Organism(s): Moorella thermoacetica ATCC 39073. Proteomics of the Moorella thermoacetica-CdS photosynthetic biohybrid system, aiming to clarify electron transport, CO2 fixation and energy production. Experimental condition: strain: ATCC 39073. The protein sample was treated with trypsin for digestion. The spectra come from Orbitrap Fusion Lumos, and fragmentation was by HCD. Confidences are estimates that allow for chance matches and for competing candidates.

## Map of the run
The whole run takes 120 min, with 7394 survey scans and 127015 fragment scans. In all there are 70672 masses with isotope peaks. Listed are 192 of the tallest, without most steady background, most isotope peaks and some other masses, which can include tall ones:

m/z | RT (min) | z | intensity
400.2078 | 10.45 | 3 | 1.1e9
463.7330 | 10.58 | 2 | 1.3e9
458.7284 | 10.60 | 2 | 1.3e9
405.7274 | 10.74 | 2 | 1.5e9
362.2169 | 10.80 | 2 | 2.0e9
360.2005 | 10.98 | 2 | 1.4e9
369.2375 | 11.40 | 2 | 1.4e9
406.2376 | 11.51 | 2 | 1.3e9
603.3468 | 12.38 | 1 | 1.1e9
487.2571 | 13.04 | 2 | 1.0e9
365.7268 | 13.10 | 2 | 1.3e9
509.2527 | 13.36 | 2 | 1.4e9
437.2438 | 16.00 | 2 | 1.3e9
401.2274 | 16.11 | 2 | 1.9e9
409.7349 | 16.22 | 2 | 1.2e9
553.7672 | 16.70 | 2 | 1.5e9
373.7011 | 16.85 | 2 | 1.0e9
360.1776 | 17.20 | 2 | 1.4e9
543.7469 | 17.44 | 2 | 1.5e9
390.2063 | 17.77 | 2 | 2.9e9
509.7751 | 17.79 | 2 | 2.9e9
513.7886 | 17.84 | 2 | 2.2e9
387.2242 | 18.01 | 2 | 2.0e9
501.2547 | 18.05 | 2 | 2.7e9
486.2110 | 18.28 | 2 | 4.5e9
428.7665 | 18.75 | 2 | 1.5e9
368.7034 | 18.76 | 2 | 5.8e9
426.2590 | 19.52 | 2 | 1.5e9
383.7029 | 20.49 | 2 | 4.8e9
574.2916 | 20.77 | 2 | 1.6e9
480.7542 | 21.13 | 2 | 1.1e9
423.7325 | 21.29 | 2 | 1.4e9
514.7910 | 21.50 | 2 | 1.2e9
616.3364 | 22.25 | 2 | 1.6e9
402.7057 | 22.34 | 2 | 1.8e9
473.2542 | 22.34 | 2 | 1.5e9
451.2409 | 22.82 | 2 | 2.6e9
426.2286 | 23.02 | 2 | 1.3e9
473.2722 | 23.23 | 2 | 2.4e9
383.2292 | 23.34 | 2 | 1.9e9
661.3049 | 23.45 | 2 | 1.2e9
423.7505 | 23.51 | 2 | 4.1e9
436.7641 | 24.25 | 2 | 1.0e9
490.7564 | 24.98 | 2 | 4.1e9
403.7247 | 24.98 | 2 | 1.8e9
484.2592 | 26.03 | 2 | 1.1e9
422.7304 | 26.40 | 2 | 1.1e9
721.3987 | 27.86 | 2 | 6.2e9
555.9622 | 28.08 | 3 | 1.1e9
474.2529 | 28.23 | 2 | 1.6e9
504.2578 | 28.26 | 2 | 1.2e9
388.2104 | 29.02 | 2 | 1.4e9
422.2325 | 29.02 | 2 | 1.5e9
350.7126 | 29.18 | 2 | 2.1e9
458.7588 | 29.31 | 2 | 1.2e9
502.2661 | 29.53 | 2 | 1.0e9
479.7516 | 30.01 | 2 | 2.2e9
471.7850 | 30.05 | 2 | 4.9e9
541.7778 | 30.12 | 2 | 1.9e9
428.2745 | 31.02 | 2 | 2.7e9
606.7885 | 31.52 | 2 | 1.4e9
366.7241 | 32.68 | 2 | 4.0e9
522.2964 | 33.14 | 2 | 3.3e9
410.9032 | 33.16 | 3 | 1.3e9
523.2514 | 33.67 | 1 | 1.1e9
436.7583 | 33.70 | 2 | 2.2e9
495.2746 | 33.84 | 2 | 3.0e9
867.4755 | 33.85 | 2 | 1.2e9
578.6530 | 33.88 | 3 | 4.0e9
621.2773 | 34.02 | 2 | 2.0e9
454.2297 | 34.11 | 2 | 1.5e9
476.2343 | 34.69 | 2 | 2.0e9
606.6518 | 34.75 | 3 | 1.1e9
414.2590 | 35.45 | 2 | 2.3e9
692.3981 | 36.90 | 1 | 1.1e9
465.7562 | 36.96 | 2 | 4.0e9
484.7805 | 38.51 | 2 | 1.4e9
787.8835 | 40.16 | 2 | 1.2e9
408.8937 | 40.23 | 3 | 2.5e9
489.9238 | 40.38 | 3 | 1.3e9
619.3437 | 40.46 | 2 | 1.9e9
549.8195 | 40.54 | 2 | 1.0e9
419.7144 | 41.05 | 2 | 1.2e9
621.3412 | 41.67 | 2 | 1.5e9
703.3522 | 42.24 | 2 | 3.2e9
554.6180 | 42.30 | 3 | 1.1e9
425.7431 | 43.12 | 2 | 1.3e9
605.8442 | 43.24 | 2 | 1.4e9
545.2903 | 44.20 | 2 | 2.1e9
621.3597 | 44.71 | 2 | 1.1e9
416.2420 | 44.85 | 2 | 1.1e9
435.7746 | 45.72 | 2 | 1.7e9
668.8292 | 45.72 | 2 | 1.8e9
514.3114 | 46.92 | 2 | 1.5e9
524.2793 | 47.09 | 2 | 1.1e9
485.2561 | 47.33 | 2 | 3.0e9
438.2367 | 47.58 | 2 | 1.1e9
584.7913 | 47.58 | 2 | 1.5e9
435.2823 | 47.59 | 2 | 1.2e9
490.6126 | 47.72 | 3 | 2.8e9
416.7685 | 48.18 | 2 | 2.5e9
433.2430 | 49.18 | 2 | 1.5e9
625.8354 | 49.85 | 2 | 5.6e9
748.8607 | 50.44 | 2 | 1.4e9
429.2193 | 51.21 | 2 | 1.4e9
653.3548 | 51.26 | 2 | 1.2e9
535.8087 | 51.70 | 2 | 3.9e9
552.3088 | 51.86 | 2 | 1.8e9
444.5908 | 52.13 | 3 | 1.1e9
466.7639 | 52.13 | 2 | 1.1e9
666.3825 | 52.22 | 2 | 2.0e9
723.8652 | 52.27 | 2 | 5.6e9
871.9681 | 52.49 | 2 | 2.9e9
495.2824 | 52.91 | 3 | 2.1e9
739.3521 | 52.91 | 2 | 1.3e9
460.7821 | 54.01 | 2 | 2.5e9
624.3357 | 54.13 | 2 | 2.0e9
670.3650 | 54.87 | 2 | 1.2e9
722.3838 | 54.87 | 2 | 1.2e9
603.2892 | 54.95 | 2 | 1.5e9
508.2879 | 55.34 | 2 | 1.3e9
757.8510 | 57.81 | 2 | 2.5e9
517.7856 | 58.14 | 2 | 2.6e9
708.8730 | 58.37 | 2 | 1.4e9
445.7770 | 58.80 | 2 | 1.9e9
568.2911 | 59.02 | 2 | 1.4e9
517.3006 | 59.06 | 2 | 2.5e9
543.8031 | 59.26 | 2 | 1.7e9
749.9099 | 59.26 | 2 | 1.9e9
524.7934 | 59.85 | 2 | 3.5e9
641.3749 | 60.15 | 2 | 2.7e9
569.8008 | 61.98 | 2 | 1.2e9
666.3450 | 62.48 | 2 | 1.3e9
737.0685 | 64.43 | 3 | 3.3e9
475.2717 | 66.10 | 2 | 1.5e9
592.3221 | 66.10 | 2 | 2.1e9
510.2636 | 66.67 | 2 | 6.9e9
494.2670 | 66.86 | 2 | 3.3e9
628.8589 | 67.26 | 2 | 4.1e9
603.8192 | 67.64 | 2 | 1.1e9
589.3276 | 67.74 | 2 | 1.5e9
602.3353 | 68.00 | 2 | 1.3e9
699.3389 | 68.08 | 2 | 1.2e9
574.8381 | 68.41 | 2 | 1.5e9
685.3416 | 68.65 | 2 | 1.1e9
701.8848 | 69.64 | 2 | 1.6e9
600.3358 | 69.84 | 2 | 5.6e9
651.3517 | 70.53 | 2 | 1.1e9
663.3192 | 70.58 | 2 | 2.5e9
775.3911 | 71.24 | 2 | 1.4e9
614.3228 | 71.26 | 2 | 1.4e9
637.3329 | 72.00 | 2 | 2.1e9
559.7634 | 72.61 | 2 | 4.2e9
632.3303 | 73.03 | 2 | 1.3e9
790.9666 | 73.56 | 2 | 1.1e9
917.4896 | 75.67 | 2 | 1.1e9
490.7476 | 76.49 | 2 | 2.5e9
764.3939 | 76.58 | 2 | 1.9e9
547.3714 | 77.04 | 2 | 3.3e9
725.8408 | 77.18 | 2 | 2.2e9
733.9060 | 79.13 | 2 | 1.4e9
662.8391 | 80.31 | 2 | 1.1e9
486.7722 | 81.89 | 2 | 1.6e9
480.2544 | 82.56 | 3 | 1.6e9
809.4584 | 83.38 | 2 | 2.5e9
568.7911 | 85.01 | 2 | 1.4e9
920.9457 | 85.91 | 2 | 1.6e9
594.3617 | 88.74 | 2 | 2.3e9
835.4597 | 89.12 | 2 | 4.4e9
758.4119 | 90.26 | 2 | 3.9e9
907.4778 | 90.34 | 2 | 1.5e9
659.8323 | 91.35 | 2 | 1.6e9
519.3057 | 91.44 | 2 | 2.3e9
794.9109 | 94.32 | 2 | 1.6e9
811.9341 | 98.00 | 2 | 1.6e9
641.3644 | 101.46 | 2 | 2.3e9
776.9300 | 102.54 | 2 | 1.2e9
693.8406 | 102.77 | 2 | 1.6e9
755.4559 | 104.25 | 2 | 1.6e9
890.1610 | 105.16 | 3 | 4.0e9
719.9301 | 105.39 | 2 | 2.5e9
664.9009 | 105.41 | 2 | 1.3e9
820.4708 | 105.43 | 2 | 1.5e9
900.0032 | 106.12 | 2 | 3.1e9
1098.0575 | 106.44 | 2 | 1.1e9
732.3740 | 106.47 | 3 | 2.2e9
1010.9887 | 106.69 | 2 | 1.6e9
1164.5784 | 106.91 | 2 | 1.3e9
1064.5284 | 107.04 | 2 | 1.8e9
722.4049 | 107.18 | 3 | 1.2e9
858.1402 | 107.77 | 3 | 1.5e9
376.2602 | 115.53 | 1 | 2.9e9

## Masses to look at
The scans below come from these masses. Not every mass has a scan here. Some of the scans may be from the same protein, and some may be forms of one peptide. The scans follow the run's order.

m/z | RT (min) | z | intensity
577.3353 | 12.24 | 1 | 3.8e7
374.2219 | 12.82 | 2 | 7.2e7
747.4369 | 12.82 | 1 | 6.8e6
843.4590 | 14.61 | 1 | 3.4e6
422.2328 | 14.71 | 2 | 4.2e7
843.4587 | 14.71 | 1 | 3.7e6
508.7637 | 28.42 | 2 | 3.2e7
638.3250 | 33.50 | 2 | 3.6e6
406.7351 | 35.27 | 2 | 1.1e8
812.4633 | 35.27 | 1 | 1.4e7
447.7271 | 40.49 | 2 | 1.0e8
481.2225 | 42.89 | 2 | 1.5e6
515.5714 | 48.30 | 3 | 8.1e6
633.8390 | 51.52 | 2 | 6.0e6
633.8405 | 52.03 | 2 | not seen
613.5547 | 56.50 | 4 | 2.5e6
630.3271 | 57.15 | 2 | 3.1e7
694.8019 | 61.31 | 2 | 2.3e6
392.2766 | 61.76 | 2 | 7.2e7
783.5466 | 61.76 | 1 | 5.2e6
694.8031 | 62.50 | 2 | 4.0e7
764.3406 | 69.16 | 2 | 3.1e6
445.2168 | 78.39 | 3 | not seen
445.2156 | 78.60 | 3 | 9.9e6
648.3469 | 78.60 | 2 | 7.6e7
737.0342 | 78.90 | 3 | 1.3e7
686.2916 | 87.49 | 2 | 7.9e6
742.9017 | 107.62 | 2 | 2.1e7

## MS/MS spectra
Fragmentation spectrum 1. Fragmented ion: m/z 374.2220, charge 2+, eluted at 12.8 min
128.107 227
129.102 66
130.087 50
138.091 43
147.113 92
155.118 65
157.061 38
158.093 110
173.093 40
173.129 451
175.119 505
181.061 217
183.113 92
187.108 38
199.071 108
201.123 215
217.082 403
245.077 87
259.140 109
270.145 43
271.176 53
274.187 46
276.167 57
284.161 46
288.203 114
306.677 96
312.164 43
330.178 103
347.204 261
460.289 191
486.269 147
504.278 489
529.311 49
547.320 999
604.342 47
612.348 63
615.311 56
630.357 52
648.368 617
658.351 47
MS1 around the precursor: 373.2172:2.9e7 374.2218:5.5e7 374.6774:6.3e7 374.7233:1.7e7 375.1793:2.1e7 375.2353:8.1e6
Annotated peaks:
m/z 175.119: y1 +R
m/z 276.167: y2 +T
m/z 347.204: y3 +A
m/z 460.289: y4 +L
m/z 547.320: y5 +S
m/z 648.368: y6 +T
m/z 201.123: b2 +VT
m/z 158.093: y1-NH3
m/z 259.140: y2-NH3
m/z 330.178: y3-NH3
m/z 529.311: y5-H2O
m/z 630.357: y6-H2O
m/z 183.113: b2-H2O
m/z 270.145: b3-H2O
m/z 173.129: a2
m/z 173.093: internal AT
Best hit: VTSLATR, almost certain, 98%
Source protein: AIR synthase related protein-like protein (Moth_0697, Q2RKM3)

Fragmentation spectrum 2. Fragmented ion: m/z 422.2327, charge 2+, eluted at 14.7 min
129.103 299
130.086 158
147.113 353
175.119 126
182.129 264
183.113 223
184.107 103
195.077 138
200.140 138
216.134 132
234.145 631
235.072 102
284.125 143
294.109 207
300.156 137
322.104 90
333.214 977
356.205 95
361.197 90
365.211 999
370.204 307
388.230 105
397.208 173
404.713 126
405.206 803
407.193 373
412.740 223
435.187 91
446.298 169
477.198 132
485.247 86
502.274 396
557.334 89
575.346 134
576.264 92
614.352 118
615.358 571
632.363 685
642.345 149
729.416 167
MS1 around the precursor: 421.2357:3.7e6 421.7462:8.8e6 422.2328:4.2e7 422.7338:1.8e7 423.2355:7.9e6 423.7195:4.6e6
Annotated peaks:
m/z 147.113: y1 +K
m/z 234.145: y2 +S
m/z 333.214: y3 +V
m/z 446.298: y4 +I
m/z 575.346: y5 +E
m/z 632.363: y6 +G
m/z 729.416: y7 +P
m/z 365.211: y7 2+
m/z 129.103: y1-H2O
m/z 130.086: y1-NH3
m/z 216.134: y2-H2O
m/z 557.334: y5-H2O
m/z 614.352: y6-H2O
m/z 356.205: y7-H2O 2+
m/z 195.077: b2-NH3
m/z 184.107: a2
m/z 284.125: internal PGE
m/z 300.156: internal GEI
m/z 397.208: internal PGEI
Best hit: NPGEIVSK, almost certain, 99%
Source protein: AIR synthase related protein-like protein (Moth_0697, Q2RKM3)

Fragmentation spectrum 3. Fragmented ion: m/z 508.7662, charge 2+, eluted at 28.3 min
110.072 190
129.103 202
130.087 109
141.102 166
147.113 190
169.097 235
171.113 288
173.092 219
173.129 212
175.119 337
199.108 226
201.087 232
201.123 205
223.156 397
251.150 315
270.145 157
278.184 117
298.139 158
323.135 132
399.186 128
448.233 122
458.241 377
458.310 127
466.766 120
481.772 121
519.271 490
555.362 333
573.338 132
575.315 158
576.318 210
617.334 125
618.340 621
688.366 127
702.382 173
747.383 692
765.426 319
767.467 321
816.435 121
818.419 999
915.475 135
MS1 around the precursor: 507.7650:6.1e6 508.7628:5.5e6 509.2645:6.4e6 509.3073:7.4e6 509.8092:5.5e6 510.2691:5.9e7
Annotated peaks:
m/z 175.119: y1 +R
m/z 448.233: y3 +LC(cam)
m/z 519.271: y4 +A
m/z 618.340: y5 +V
m/z 747.383: y6 +E
m/z 818.419: y7 +A
m/z 915.475: y8 +P
m/z 458.241: y8 2+
m/z 199.108: b2 +TP
m/z 270.145: b3 +A
m/z 399.186: b4 +E
m/z 171.113: a2
m/z 141.102: internal PA-CO
m/z 169.097: internal PA
m/z 173.092: internal AE-CO
m/z 201.087: internal AE
m/z 298.139: internal PAE
Best hit: TPAEVALC(cam)R, almost certain, 99%
Source protein: AIR synthase related protein-like protein (Moth_0697, Q2RKM3)

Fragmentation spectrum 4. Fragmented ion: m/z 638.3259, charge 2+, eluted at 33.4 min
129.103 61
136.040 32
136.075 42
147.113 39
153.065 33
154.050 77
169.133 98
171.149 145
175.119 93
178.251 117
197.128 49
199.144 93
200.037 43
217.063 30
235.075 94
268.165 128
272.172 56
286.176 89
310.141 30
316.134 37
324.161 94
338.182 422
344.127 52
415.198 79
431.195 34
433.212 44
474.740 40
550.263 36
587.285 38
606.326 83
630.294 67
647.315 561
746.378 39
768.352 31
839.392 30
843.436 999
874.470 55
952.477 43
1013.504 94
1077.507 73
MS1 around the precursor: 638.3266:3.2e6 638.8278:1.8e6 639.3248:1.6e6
Annotated peaks:
m/z 175.119: y1 +R
m/z 338.182: y2 +Y
m/z 550.263: y4 +PD
m/z 647.315: y5 +P
m/z 324.161: y5 2+
m/z 746.378: y6 +V
m/z 843.436: y7 +P
m/z 1077.507: y9 +SM(ox)
m/z 199.144: b2 +VV
m/z 286.176: b3 +S
m/z 433.212: b4 +M(ox)
m/z 630.294: y5-NH3
m/z 1013.504: y9-CH4SO
m/z 268.165: b3-H2O
m/z 415.198: b4-H2O
m/z 874.470: b9-CH4SO
m/z 171.149: a2
m/z 606.326: p-CH4SO 2+
m/z 169.133: internal PV-CO
m/z 197.128: internal PV
m/z 217.063: internal SM(ox)-H2O
m/z 235.075: internal SM(ox)
m/z 310.141: internal PPD
m/z 431.195: internal VSM(ox)P
m/z 136.075: Y immonium
Best hit: VVSM(ox)PVPPDYR, almost certain, 99%
Source protein: AIR synthase related protein-like protein (Moth_0697, Q2RKM3)

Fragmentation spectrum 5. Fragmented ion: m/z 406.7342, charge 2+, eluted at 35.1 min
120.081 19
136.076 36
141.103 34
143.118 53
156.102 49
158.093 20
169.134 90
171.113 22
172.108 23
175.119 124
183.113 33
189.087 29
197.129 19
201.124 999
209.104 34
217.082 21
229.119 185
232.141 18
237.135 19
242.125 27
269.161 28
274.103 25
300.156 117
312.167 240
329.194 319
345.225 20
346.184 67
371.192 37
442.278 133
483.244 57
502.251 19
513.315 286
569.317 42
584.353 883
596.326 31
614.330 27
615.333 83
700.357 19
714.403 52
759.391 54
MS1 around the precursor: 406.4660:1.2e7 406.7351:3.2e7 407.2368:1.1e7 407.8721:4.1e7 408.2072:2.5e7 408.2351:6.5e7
Annotated peaks:
m/z 175.119: y1 +R
m/z 232.141: y2 +G
m/z 329.194: y3 +P
m/z 442.278: y4 +I
m/z 513.315: y5 +A
m/z 584.353: y6 +A
m/z 229.119: b2 +DI
m/z 300.156: b3 +A
m/z 371.192: b4 +A
m/z 158.093: y1-NH3
m/z 312.167: y3-NH3
m/z 201.124: a2
Best hit: DIAAIPGR, almost certain, 99%
Source protein: AIR synthase related protein-like protein (Moth_0697, Q2RKM3)
Likely also present: VASEGLVHAYIHGGGR (4+), giving b2 171.113, y4 346.184, y5 483.244, y6 596.326, y7 759.391

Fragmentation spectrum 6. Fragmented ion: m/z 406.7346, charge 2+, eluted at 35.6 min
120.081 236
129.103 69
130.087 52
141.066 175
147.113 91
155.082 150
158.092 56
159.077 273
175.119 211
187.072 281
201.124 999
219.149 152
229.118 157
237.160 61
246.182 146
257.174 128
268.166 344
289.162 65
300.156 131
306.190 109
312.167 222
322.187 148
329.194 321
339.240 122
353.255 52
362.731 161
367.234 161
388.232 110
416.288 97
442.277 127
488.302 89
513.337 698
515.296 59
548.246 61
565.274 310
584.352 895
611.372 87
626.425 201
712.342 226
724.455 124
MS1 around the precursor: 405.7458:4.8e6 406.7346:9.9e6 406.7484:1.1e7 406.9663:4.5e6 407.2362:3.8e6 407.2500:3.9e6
Same precursor as scan 5 and at about the same time. Shared peaks include that scan's b2, b3, y1, y3, y4 and y6.
Annotated peaks:
m/z 175.119: y1 +R
m/z 329.194: y3 +PG
m/z 442.277: y4 +I
m/z 584.352: y6 +AA
m/z 229.118: b2 +DI
m/z 300.156: b3 +A
m/z 158.092: y1-NH3
m/z 312.167: y3-NH3
m/z 201.124: a2
m/z 268.166: internal IPG
Best hit: DIAAIPGR, almost certain, 99%
Source protein: AIR synthase related protein-like protein (Moth_0697, Q2RKM3)

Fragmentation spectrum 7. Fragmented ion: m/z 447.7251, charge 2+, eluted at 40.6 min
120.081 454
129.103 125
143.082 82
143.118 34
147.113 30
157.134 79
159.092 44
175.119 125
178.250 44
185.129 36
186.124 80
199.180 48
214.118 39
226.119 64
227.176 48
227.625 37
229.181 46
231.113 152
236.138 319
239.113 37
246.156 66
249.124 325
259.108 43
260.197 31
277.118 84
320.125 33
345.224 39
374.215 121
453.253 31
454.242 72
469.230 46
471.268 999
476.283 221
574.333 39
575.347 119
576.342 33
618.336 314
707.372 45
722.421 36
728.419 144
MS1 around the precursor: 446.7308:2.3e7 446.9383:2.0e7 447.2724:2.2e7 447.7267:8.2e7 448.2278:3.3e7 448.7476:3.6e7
Annotated peaks:
m/z 175.119: y1 +R
m/z 246.156: y2 +A
m/z 374.215: y3 +Q
m/z 471.268: y4 +P
m/z 236.138: y4 2+
m/z 618.336: y5 +F
m/z 277.118: b2 +EF
m/z 454.242: y4-NH3
m/z 227.625: y4-NH3 2+
m/z 259.108: b2-H2O
m/z 249.124: a2
m/z 226.119: internal PQ
m/z 120.081: F immonium
Best hit: EFFPQAR, highly likely, 90%
Source protein: AIR synthase related protein-like protein (Moth_0697, Q2RKM3)
Likely also present: GDFVSITR (2+), giving b3 320.125, y4 476.283, y5 575.347, y6 722.421

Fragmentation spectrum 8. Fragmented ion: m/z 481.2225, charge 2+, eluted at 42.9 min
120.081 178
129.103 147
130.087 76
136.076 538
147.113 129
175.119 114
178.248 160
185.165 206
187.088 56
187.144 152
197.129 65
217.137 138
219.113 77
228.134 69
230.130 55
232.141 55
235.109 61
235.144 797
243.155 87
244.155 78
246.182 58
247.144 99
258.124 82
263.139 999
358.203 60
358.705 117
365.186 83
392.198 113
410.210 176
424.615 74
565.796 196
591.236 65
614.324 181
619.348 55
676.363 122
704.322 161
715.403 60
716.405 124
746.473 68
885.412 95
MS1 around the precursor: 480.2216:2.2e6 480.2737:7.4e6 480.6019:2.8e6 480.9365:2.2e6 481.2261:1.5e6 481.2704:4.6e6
Annotated peaks:
m/z 175.119: y1 +R
m/z 232.141: y2 +G
m/z 591.236: y5 +EDD
m/z 704.322: y6 +L
m/z 258.124: b2 +AW
m/z 230.130: a2
Best hit: AWLEDDGR, highly likely, 90%
Source protein: AIR synthase related protein-like protein (Moth_0697, Q2RKM3)

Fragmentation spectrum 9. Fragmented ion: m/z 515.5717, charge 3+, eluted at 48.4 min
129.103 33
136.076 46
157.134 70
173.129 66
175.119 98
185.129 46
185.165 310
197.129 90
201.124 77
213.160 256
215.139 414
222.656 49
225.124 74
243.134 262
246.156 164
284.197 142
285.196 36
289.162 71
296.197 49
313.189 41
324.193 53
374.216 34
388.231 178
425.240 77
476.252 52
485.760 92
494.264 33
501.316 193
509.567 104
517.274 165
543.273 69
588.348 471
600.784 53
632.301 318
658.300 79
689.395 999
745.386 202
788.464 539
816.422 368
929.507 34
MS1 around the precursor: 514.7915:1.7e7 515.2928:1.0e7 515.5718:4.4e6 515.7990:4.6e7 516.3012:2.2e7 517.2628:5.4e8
Annotated peaks:
m/z 175.119: y1 +R
m/z 222.656: y3 2+ +LR
m/z 485.760: y7 2+
m/z 543.273: y8 2+ +D
m/z 600.784: y9 2+ +D
m/z 658.300: y10 2+ +D
m/z 509.567: p-H2O 3+
m/z 136.076: Y immonium
Best hit: QTDDDFYTDLRR, highly likely, 90%
Source protein: AIR synthase related protein-like protein (Moth_0697, Q2RKM3)
Likely also present: VLALDGVDAR (2+), giving b2 213.160, y2 246.156, b3 284.197, y5 517.274, y6 632.301, y7 745.386, y8 816.422, y9 929.507

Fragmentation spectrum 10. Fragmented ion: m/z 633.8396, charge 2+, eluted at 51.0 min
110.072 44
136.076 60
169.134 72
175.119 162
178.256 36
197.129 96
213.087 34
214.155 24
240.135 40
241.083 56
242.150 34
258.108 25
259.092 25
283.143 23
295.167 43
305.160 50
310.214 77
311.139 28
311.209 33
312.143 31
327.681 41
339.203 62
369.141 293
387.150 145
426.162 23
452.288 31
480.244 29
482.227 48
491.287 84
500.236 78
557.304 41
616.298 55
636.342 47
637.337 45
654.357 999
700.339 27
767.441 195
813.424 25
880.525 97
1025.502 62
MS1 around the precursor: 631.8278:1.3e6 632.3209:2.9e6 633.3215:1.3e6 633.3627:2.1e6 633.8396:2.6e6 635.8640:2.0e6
Annotated peaks:
m/z 175.119: y1 +R
m/z 557.304: y5
m/z 654.357: y6 +P
m/z 327.681: y6 2+
m/z 767.441: y7 +L
m/z 880.525: y8 +L
m/z 259.092: b2 +EE
m/z 387.150: b3 +Q
m/z 500.236: b4 +L
m/z 636.342: y6-H2O
m/z 637.337: y6-NH3
m/z 241.083: b2-H2O
m/z 369.141: b3-H2O
m/z 482.227: b4-H2O
m/z 214.155: internal QL-CO
m/z 242.150: internal QL
m/z 258.108: internal EQ
m/z 452.288: internal QLLP
m/z 480.244: internal PPAVD
Best hit: EEQLLPPAVDR, almost certain, 99%
Source protein: AIR synthase related protein-like protein (Moth_0697, Q2RKM3)

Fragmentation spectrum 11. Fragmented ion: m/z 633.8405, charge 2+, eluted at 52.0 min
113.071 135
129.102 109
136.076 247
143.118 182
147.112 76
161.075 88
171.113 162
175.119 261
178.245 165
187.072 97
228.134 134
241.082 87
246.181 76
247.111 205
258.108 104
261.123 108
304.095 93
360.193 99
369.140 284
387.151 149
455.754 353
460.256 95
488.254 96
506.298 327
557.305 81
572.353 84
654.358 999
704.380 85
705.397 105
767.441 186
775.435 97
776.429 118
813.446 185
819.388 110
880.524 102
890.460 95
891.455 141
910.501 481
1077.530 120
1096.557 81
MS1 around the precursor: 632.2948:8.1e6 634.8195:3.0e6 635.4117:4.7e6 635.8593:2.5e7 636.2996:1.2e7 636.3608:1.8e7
Same precursor as scan 10. Recurring here: scan 10's b3, y1, y5, y6, y7 and y8.
Annotated peaks:
m/z 175.119: y1 +R
m/z 460.256: y4 +AVD
m/z 557.305: y5 +P
m/z 654.358: y6 +P
m/z 767.441: y7 +L
m/z 880.524: y8 +L
m/z 387.151: b3 +EEQ
m/z 241.082: b2-H2O
m/z 369.140: b3-H2O
Best hit: EEQLLPPAVDR, almost certain, 99%
Source protein: AIR synthase related protein-like protein (Moth_0697, Q2RKM3)

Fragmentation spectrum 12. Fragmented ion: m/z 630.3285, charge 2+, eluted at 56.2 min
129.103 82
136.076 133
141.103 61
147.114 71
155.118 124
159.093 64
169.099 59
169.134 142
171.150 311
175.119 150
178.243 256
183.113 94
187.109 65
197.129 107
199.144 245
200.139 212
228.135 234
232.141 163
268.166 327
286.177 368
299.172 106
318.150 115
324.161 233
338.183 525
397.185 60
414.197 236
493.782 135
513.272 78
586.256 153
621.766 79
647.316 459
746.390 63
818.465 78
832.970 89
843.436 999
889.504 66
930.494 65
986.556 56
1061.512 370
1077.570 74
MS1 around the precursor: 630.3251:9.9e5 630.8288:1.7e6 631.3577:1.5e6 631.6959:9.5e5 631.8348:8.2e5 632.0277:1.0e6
Compared with scan 4, this peptide measures about 15.99 Da lighter. Recurring here: scan 4's b2, b3, y1, y2, y5, y5 2+, y6 and y7. Shifted by that mass: scan 4's y9 to 1061.512.
Annotated peaks:
m/z 175.119: y1 +R
m/z 338.183: y2 +Y
m/z 647.316: y5 +PPD
m/z 324.161: y5 2+
m/z 746.390: y6 +V
m/z 843.436: y7 +P
m/z 1061.512: y9 +SM
m/z 199.144: b2 +VV
m/z 286.177: b3 +S
m/z 268.166: b3-H2O
m/z 171.150: a2
m/z 169.099: internal VS-H2O
m/z 169.134: internal PV-CO
m/z 187.109: internal VS
m/z 197.129: internal PV
m/z 318.150: internal VSM
m/z 136.076: Y immonium
Best hit: VVSMPVPPDYR, almost certain, 99%
Source protein: AIR synthase related protein-like protein (Moth_0697, Q2RKM3)

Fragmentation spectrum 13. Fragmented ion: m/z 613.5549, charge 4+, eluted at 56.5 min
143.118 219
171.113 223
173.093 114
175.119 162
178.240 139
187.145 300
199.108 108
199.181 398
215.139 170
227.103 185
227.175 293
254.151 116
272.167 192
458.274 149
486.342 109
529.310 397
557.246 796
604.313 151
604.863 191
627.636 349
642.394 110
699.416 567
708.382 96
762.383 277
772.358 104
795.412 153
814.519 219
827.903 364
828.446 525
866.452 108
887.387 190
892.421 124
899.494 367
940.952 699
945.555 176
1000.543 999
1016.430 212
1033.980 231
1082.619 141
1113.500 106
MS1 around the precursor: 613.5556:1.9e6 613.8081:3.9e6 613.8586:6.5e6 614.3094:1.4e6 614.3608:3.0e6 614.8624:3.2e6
Annotated peaks:
m/z 175.119: y1 +R
m/z 486.342: y4 +LVV
m/z 814.519: y8
m/z 945.555: y9 +M
m/z 1082.619: y10 +H
m/z 762.383: y14 2+
m/z 827.903: y15 2+ +M
m/z 892.421: y16 2+ +E
m/z 940.952: y17 2+ +P
m/z 627.636: y17 3+
m/z 1033.980: y19 2+ +GE
m/z 171.113: b2 +VA
m/z 254.151: b3-H2O
m/z 143.118: a2
Best hit: VATLGEPEMGC(cam)SHHMGGTILVVR, almost certain, 99%
Source protein: AIR synthase related protein-like protein (Moth_0697, Q2RKM3)
Likely also present: ILTAEGIASVPR (2+), giving b2 227.175, y4 458.274, y5 529.310, y6 642.394, y7 699.416, y9 899.494, y10 1000.543

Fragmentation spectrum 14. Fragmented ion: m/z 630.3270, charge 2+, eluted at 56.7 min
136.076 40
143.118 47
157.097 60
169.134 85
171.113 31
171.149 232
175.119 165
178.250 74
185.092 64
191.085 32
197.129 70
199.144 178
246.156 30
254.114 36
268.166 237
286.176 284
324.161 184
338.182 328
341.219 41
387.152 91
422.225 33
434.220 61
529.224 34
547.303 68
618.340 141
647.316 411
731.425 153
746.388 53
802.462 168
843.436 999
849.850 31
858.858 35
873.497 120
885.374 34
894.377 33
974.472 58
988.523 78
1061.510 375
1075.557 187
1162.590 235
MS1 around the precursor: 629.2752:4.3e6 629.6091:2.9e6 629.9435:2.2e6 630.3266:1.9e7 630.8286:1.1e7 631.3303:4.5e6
Same precursor as scan 12 and at about the same time. The peaks in common include scan 12's b3, y1, y2, y5, y5 2+, y6, y7 and y9.
Annotated peaks:
m/z 175.119: y1 +R
m/z 338.182: y2 +Y
m/z 647.316: y5 +PPD
m/z 324.161: y5 2+
m/z 746.388: y6 +V
m/z 843.436: y7 +P
m/z 422.225: y7 2+
m/z 974.472: y8 +M
m/z 1061.510: y9 +S
m/z 199.144: b2 +VV
m/z 286.176: b3 +S
m/z 268.166: b3-H2O
m/z 171.149: a2
m/z 169.134: internal PV-CO
m/z 197.129: internal PV
m/z 136.076: Y immonium
Best hit: VVSMPVPPDYR, almost certain, 99%
Source protein: AIR synthase related protein-like protein (Moth_0697, Q2RKM3)
Likely also present: PSSDAALALGMAR (2+), giving b2 185.092, y2 246.156, b4 387.152, y4 434.220, b6 529.224, y5 547.303, y6 618.340, y7 731.425, y8 802.462, y9 873.497, y10 988.523, y11 1075.557, y12 1162.590

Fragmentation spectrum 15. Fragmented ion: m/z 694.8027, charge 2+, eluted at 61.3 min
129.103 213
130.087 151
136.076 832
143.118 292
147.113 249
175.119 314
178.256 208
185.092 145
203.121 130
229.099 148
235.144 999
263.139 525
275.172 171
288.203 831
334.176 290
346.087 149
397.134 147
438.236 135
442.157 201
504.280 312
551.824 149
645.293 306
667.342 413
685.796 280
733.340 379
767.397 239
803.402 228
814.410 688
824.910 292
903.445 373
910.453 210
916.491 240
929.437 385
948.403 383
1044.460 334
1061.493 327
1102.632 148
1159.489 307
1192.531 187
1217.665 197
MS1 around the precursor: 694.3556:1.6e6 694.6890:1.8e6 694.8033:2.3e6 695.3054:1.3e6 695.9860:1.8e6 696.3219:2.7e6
Annotated peaks:
m/z 175.119: y1 +R
m/z 288.203: y2 +L
m/z 504.280: y4 +TD
m/z 667.342: y5 +Y
m/z 334.176: y5 2+
m/z 814.410: y6 +F
m/z 929.437: y7 +D
m/z 1044.460: y8 +D
m/z 1159.489: y9 +D
m/z 442.157: b4-H2O
m/z 685.796: p-H2O 2+
m/z 346.087: internal DDD
m/z 136.076: Y immonium
Best hit: QTDDDFYTDLR, almost certain, 99%
Source protein: AIR synthase related protein-like protein (Moth_0697, Q2RKM3)
Likely also present: YVAVDGGMADNIRPALYGAK (3+), giving y1 147.113, b2 263.139, y3 275.172, y4 438.236, y10 1102.632, y11 1217.665

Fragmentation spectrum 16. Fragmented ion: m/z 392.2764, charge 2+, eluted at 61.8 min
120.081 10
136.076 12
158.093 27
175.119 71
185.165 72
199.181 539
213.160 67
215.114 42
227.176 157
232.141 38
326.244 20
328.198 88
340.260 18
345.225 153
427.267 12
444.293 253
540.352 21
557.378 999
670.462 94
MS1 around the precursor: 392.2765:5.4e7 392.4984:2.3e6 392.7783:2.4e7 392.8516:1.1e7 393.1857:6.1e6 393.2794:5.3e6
Annotated peaks:
m/z 175.119: y1 +R
m/z 232.141: y2 +G
m/z 345.225: y3 +L
m/z 444.293: y4 +V
m/z 557.378: y5 +L
m/z 670.462: y6 +I
m/z 227.176: b2 +LI
m/z 340.260: b3 +L
m/z 158.093: y1-NH3
m/z 215.114: y2-NH3
m/z 328.198: y3-NH3
m/z 427.267: y4-NH3
m/z 540.352: y5-NH3
m/z 199.181: a2
m/z 185.165: internal LV-CO
m/z 213.160: internal LV
m/z 326.244: internal ILV
Best hit: LILVLGR, almost certain, 99%
Source protein: AIR synthase related protein-like protein (Moth_0697, Q2RKM3)

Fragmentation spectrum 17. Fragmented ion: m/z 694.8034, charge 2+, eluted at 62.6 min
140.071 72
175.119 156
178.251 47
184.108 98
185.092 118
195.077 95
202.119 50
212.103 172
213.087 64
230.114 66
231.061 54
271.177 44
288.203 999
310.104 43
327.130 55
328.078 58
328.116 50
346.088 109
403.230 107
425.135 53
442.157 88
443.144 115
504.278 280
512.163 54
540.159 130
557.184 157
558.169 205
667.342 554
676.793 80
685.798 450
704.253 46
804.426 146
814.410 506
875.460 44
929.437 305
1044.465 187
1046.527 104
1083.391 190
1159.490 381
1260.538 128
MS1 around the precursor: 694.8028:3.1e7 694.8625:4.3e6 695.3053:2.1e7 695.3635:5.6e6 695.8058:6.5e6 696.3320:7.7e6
Same precursor as scan 15. Recurring here: scan 15's y1, y2, y4, y5, y6, y7, y8 and y9.
Annotated peaks:
m/z 175.119: y1 +R
m/z 288.203: y2 +L
m/z 403.230: y3 +D
m/z 504.278: y4 +T
m/z 667.342: y5 +Y
m/z 814.410: y6 +F
m/z 929.437: y7 +D
m/z 1044.465: y8 +D
m/z 1159.490: y9 +D
m/z 1260.538: y10 +T
m/z 230.114: b2 +QT
m/z 271.177: y2-NH3
m/z 212.103: b2-H2O
m/z 213.087: b2-NH3
m/z 327.130: b3-H2O
m/z 328.116: b3-NH3
m/z 442.157: b4-H2O
m/z 443.144: b4-NH3
m/z 557.184: b5-H2O
m/z 558.169: b5-NH3
m/z 704.253: b6-H2O
m/z 1083.391: b9-H2O
m/z 202.119: a2
m/z 685.798: p-H2O 2+
m/z 231.061: internal DD
m/z 346.088: internal DDD
Best hit: QTDDDFYTDLR, almost certain, 99%
Source protein: AIR synthase related protein-like protein (Moth_0697, Q2RKM3)

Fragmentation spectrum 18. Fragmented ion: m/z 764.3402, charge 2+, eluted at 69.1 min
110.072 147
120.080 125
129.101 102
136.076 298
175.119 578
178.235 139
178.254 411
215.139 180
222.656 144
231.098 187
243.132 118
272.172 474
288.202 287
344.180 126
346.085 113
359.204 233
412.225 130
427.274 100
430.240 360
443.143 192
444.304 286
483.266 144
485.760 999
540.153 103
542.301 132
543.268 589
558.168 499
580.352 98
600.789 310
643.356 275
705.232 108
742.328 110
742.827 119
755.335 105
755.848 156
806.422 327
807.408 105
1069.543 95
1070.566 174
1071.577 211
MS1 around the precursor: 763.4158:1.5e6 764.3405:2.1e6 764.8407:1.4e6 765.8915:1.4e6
Compared with scan 9, the neutral mass is about 17.03 Da lighter. The peaks in common include scan 9's y1, y7 2+, y8 2+ and y9 2+.
Annotated peaks:
m/z 175.119: y1 +R
m/z 444.304: y3 +LR
m/z 412.225: y6 2+ +YTD
m/z 485.760: y7 2+ +F
m/z 543.268: y8 2+ +D
m/z 600.789: y9 2+ +D
m/z 443.143: b4
m/z 558.168: b5 +D
m/z 705.232: b6 +F
m/z 427.274: y3-NH3
m/z 542.301: y4-NH3
m/z 643.356: y5-NH3
m/z 806.422: y6-NH3
m/z 540.153: b5-H2O
m/z 755.335: p-H2O 2+
m/z 120.080: F immonium
m/z 136.076: Y immonium
Best hit: (pyro)-QTDDDFYTDLRR, almost certain, 98%
Source protein: AIR synthase related protein-like protein (Moth_0697, Q2RKM3)

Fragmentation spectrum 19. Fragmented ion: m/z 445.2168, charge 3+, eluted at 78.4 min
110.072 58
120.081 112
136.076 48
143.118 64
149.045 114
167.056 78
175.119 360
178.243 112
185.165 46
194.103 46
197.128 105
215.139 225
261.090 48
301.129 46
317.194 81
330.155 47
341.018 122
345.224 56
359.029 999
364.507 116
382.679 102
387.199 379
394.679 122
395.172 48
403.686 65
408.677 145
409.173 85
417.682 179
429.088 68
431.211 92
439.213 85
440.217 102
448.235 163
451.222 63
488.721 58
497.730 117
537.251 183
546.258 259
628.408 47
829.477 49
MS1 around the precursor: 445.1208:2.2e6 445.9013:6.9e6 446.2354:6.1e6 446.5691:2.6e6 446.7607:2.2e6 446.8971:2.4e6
Annotated peaks:
m/z 175.119: y1 +R
m/z 387.199: y3 +PD
m/z 194.103: y3 2+
m/z 497.730: y8 2+
m/z 546.258: y9 2+ +P
m/z 364.507: y9 3+
m/z 488.721: y8-H2O 2+
m/z 537.251: y9-H2O 2+
m/z 215.139: a2
m/z 439.213: p-H2O 3+
Best hit: ELPDVIEIPDR with a calcium ion in place of two protons (+37.947 Da) (unlocalised), about even, 40%
Source protein: AIR synthase related protein-like protein (Moth_0697, Q2RKM3), if the peptide is right

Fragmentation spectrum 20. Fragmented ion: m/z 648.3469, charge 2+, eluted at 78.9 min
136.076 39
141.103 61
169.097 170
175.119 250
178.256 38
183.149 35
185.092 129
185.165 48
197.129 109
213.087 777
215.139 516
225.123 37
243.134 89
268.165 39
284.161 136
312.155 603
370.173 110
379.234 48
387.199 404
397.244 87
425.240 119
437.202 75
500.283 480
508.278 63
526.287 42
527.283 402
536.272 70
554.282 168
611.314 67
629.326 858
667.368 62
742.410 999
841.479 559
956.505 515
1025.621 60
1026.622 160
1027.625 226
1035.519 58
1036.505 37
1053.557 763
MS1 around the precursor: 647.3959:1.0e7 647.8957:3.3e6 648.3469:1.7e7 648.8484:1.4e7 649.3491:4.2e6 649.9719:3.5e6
Annotated peaks:
m/z 175.119: y1 +R
m/z 387.199: y3 +PD
m/z 500.283: y4 +I
m/z 629.326: y5 +E
m/z 742.410: y6 +I
m/z 841.479: y7 +V
m/z 956.505: y8 +D
m/z 1053.557: y9 +P
m/z 527.283: y9 2+
m/z 243.134: b2 +EL
m/z 554.282: b5 +PDV
m/z 667.368: b6 +I
m/z 370.173: y3-NH3
m/z 611.314: y5-H2O
m/z 225.123: b2-H2O
m/z 437.202: b4-H2O
m/z 536.272: b5-H2O
m/z 215.139: a2
m/z 526.287: a5
m/z 185.092: internal PD-CO
m/z 213.087: internal PD
m/z 312.155: internal PDV
m/z 425.240: internal LPDV
Best hit: ELPDVIEIPDR, almost certain, 99%
Source protein: AIR synthase related protein-like protein (Moth_0697, Q2RKM3)

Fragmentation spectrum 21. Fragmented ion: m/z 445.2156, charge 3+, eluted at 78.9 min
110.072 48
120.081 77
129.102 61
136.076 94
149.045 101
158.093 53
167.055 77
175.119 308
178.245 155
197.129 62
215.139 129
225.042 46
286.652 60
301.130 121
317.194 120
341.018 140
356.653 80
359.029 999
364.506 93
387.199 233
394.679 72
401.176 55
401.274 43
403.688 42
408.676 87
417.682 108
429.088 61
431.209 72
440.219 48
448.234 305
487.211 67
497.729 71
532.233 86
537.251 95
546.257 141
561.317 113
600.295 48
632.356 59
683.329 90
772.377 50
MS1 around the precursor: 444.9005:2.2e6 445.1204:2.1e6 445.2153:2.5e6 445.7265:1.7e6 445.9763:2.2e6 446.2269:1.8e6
Annotated peaks:
m/z 175.119: y1 +R
m/z 387.199: y3 +PD
m/z 497.729: y8 2+
m/z 546.257: y9 2+ +P
m/z 364.506: y9 3+
m/z 158.093: y1-NH3
m/z 537.251: y9-H2O 2+
m/z 215.139: a2
Best hit: ELPDVIEIPDR plus a calcium ion in place of two protons (+37.947 Da), site not determined, about even, 40%
Source protein: AIR synthase related protein-like protein (Moth_0697, Q2RKM3), if the peptide is right

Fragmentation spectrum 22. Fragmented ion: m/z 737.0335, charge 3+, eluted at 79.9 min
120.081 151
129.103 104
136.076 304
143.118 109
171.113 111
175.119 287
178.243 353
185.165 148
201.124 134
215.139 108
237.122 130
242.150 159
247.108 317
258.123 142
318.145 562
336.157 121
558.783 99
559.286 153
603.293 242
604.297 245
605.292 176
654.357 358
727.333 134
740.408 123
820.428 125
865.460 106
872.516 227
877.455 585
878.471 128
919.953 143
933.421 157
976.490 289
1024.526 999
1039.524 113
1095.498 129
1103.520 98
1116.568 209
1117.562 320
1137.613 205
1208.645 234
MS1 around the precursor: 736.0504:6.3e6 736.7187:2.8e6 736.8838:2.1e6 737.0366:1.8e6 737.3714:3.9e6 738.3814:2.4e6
Annotated peaks:
m/z 175.119: y1 +R
m/z 654.357: y6
m/z 1137.613: y10
m/z 740.408: y13 2+ +GRE
m/z 919.953: y16 2+ +EDD
m/z 976.490: y17 2+ +L
m/z 258.123: b2 +AW
Best hit: AWLEDDGREEQLLPPAVDR, highly likely, 90%
Source protein: AIR synthase related protein-like protein (Moth_0697, Q2RKM3)
Likely also present: YTAIFGSNIMVTR (2+), giving b3 336.157, y8 877.455, y9 1024.526, y11 1208.645

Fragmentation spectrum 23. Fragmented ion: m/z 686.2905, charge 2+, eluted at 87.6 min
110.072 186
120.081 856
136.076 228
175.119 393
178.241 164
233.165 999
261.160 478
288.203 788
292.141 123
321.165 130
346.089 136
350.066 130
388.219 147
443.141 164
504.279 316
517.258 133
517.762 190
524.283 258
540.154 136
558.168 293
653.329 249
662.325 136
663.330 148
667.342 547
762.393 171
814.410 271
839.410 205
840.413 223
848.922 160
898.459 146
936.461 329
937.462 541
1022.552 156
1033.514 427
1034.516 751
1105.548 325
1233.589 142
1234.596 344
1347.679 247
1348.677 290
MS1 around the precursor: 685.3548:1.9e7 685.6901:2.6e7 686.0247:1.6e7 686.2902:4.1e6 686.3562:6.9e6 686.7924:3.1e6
Relative to scan 15, the neutral mass is about 17.02 Da lighter. Recurring here: scan 15's y1, y2, y4, y5 and y6.
Annotated peaks:
m/z 175.119: y1 +R
m/z 288.203: y2 +L
m/z 504.279: y4 +TD
m/z 667.342: y5 +Y
m/z 814.410: y6 +F
m/z 443.141: b4
m/z 558.168: b5 +D
m/z 540.154: b5-H2O
m/z 346.089: internal DDD
m/z 120.081: F immonium
m/z 136.076: Y immonium
Best hit: (pyro)-QTDDDFYTDLR, almost certain, 99%
Source protein: AIR synthase related protein-like protein (Moth_0697, Q2RKM3)
Likely also present: LFVGPGHLEAPPWESVYR (3+), giving b2 261.160, y4 524.283, y5 653.329, y6 839.410, y7 936.461, y8 1033.514, y10 1233.589

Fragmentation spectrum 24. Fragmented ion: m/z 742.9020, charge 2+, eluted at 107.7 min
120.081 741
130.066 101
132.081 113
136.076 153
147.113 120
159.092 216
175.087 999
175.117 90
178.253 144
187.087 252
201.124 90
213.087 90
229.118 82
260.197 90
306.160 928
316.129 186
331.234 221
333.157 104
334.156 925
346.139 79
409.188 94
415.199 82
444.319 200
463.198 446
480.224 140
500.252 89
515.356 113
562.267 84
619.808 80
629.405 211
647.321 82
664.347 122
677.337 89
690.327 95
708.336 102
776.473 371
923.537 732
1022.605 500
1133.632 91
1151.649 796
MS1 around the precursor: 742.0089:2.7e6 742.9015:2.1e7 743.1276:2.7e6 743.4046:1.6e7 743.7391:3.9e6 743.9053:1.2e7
Annotated peaks:
m/z 147.113: y1 +K
m/z 260.197: y2 +L
m/z 331.234: y3 +A
m/z 444.319: y4 +L
m/z 515.356: y5 +A
m/z 629.405: y6 +N
m/z 776.473: y7 +F
m/z 923.537: y8 +F
m/z 1022.605: y9 +V
m/z 1151.649: y10 +E
m/z 334.156: b2 +FW
m/z 463.198: b3 +E
m/z 562.267: b4 +V
m/z 1133.632: y10-H2O
m/z 306.160: a2
m/z 201.124: internal EV-CO
m/z 229.118: internal EV
m/z 316.129: internal WE
m/z 333.157: internal FNA
m/z 409.188: internal FFN
m/z 415.199: internal WEV
m/z 480.224: internal FFNA
m/z 120.081: F immonium
m/z 159.092: W immonium
Best hit: FWEVFFNALALK, almost certain, 99%
Source protein: AIR synthase related protein-like protein (Moth_0697, Q2RKM3)

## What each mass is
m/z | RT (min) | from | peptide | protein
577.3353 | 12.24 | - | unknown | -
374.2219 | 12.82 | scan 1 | VTSLATR | AIR synthase related protein-like protein (Q2RKM3)
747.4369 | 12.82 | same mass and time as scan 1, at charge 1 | VTSLATR | AIR synthase related protein-like protein (Q2RKM3)
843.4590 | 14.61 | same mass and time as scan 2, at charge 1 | NPGEIVSK | AIR synthase related protein-like protein (Q2RKM3)
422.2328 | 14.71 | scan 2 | NPGEIVSK | AIR synthase related protein-like protein (Q2RKM3)
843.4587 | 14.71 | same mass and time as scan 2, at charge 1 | NPGEIVSK | AIR synthase related protein-like protein (Q2RKM3)
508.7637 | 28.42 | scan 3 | TPAEVALC(cam)R | AIR synthase related protein-like protein (Q2RKM3)
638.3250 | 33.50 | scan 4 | VVSM(ox)PVPPDYR | AIR synthase related protein-like protein (Q2RKM3)
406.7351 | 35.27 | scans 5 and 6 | DIAAIPGR | AIR synthase related protein-like protein (Q2RKM3)
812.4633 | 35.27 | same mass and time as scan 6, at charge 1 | DIAAIPGR | AIR synthase related protein-like protein (Q2RKM3)
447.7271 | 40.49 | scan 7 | EFFPQAR | AIR synthase related protein-like protein (Q2RKM3)
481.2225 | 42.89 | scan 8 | AWLEDDGR | AIR synthase related protein-like protein (Q2RKM3)
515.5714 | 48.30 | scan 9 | QTDDDFYTDLRR | AIR synthase related protein-like protein (Q2RKM3)
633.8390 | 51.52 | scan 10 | EEQLLPPAVDR | AIR synthase related protein-like protein (Q2RKM3)
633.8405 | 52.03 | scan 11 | EEQLLPPAVDR | AIR synthase related protein-like protein (Q2RKM3)
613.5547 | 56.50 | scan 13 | VATLGEPEMGC(cam)SHHMGGTILVVR | AIR synthase related protein-like protein (Q2RKM3)
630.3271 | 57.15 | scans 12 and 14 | VVSMPVPPDYR | AIR synthase related protein-like protein (Q2RKM3)
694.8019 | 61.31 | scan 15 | QTDDDFYTDLR | AIR synthase related protein-like protein (Q2RKM3)
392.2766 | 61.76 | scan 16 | LILVLGR | AIR synthase related protein-like protein (Q2RKM3)
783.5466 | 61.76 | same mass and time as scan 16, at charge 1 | LILVLGR | AIR synthase related protein-like protein (Q2RKM3)
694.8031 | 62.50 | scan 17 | QTDDDFYTDLR | AIR synthase related protein-like protein (Q2RKM3)
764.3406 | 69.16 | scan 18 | (pyro)-QTDDDFYTDLRR | AIR synthase related protein-like protein (Q2RKM3)
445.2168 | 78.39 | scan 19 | ELPDVIEIPDR + a calcium ion in place of two protons (+37.947 Da) (site open) (only a guess) | AIR synthase related protein-like protein (Q2RKM3), if the peptide is right
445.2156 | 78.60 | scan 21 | ELPDVIEIPDR, carrying a calcium ion in place of two protons (+37.947 Da) at an undetermined site (only a guess) | AIR synthase related protein-like protein (Q2RKM3), if the peptide is right
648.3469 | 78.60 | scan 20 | ELPDVIEIPDR | AIR synthase related protein-like protein (Q2RKM3)
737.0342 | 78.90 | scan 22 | AWLEDDGREEQLLPPAVDR | AIR synthase related protein-like protein (Q2RKM3)
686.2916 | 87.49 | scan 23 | (pyro)-QTDDDFYTDLR | AIR synthase related protein-like protein (Q2RKM3)
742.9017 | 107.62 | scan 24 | FWEVFFNALALK | AIR synthase related protein-like protein (Q2RKM3)

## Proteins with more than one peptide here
- Scans 1, 2, 3, 4, 5, 6, 7, 8, 9, 10, 11, 12, 13, 14, 15, 16, 17, 18, 20, 22, 23 and 24: 15 peptides of AIR synthase related protein-like protein (Moth_0697, Q2RKM3). These scans cover residues 311-341, 346-354, 391-398, 406-435, 457-479, 486-496 and 502-523 of its 528 residues. Scans 19 and 21 may belong here too.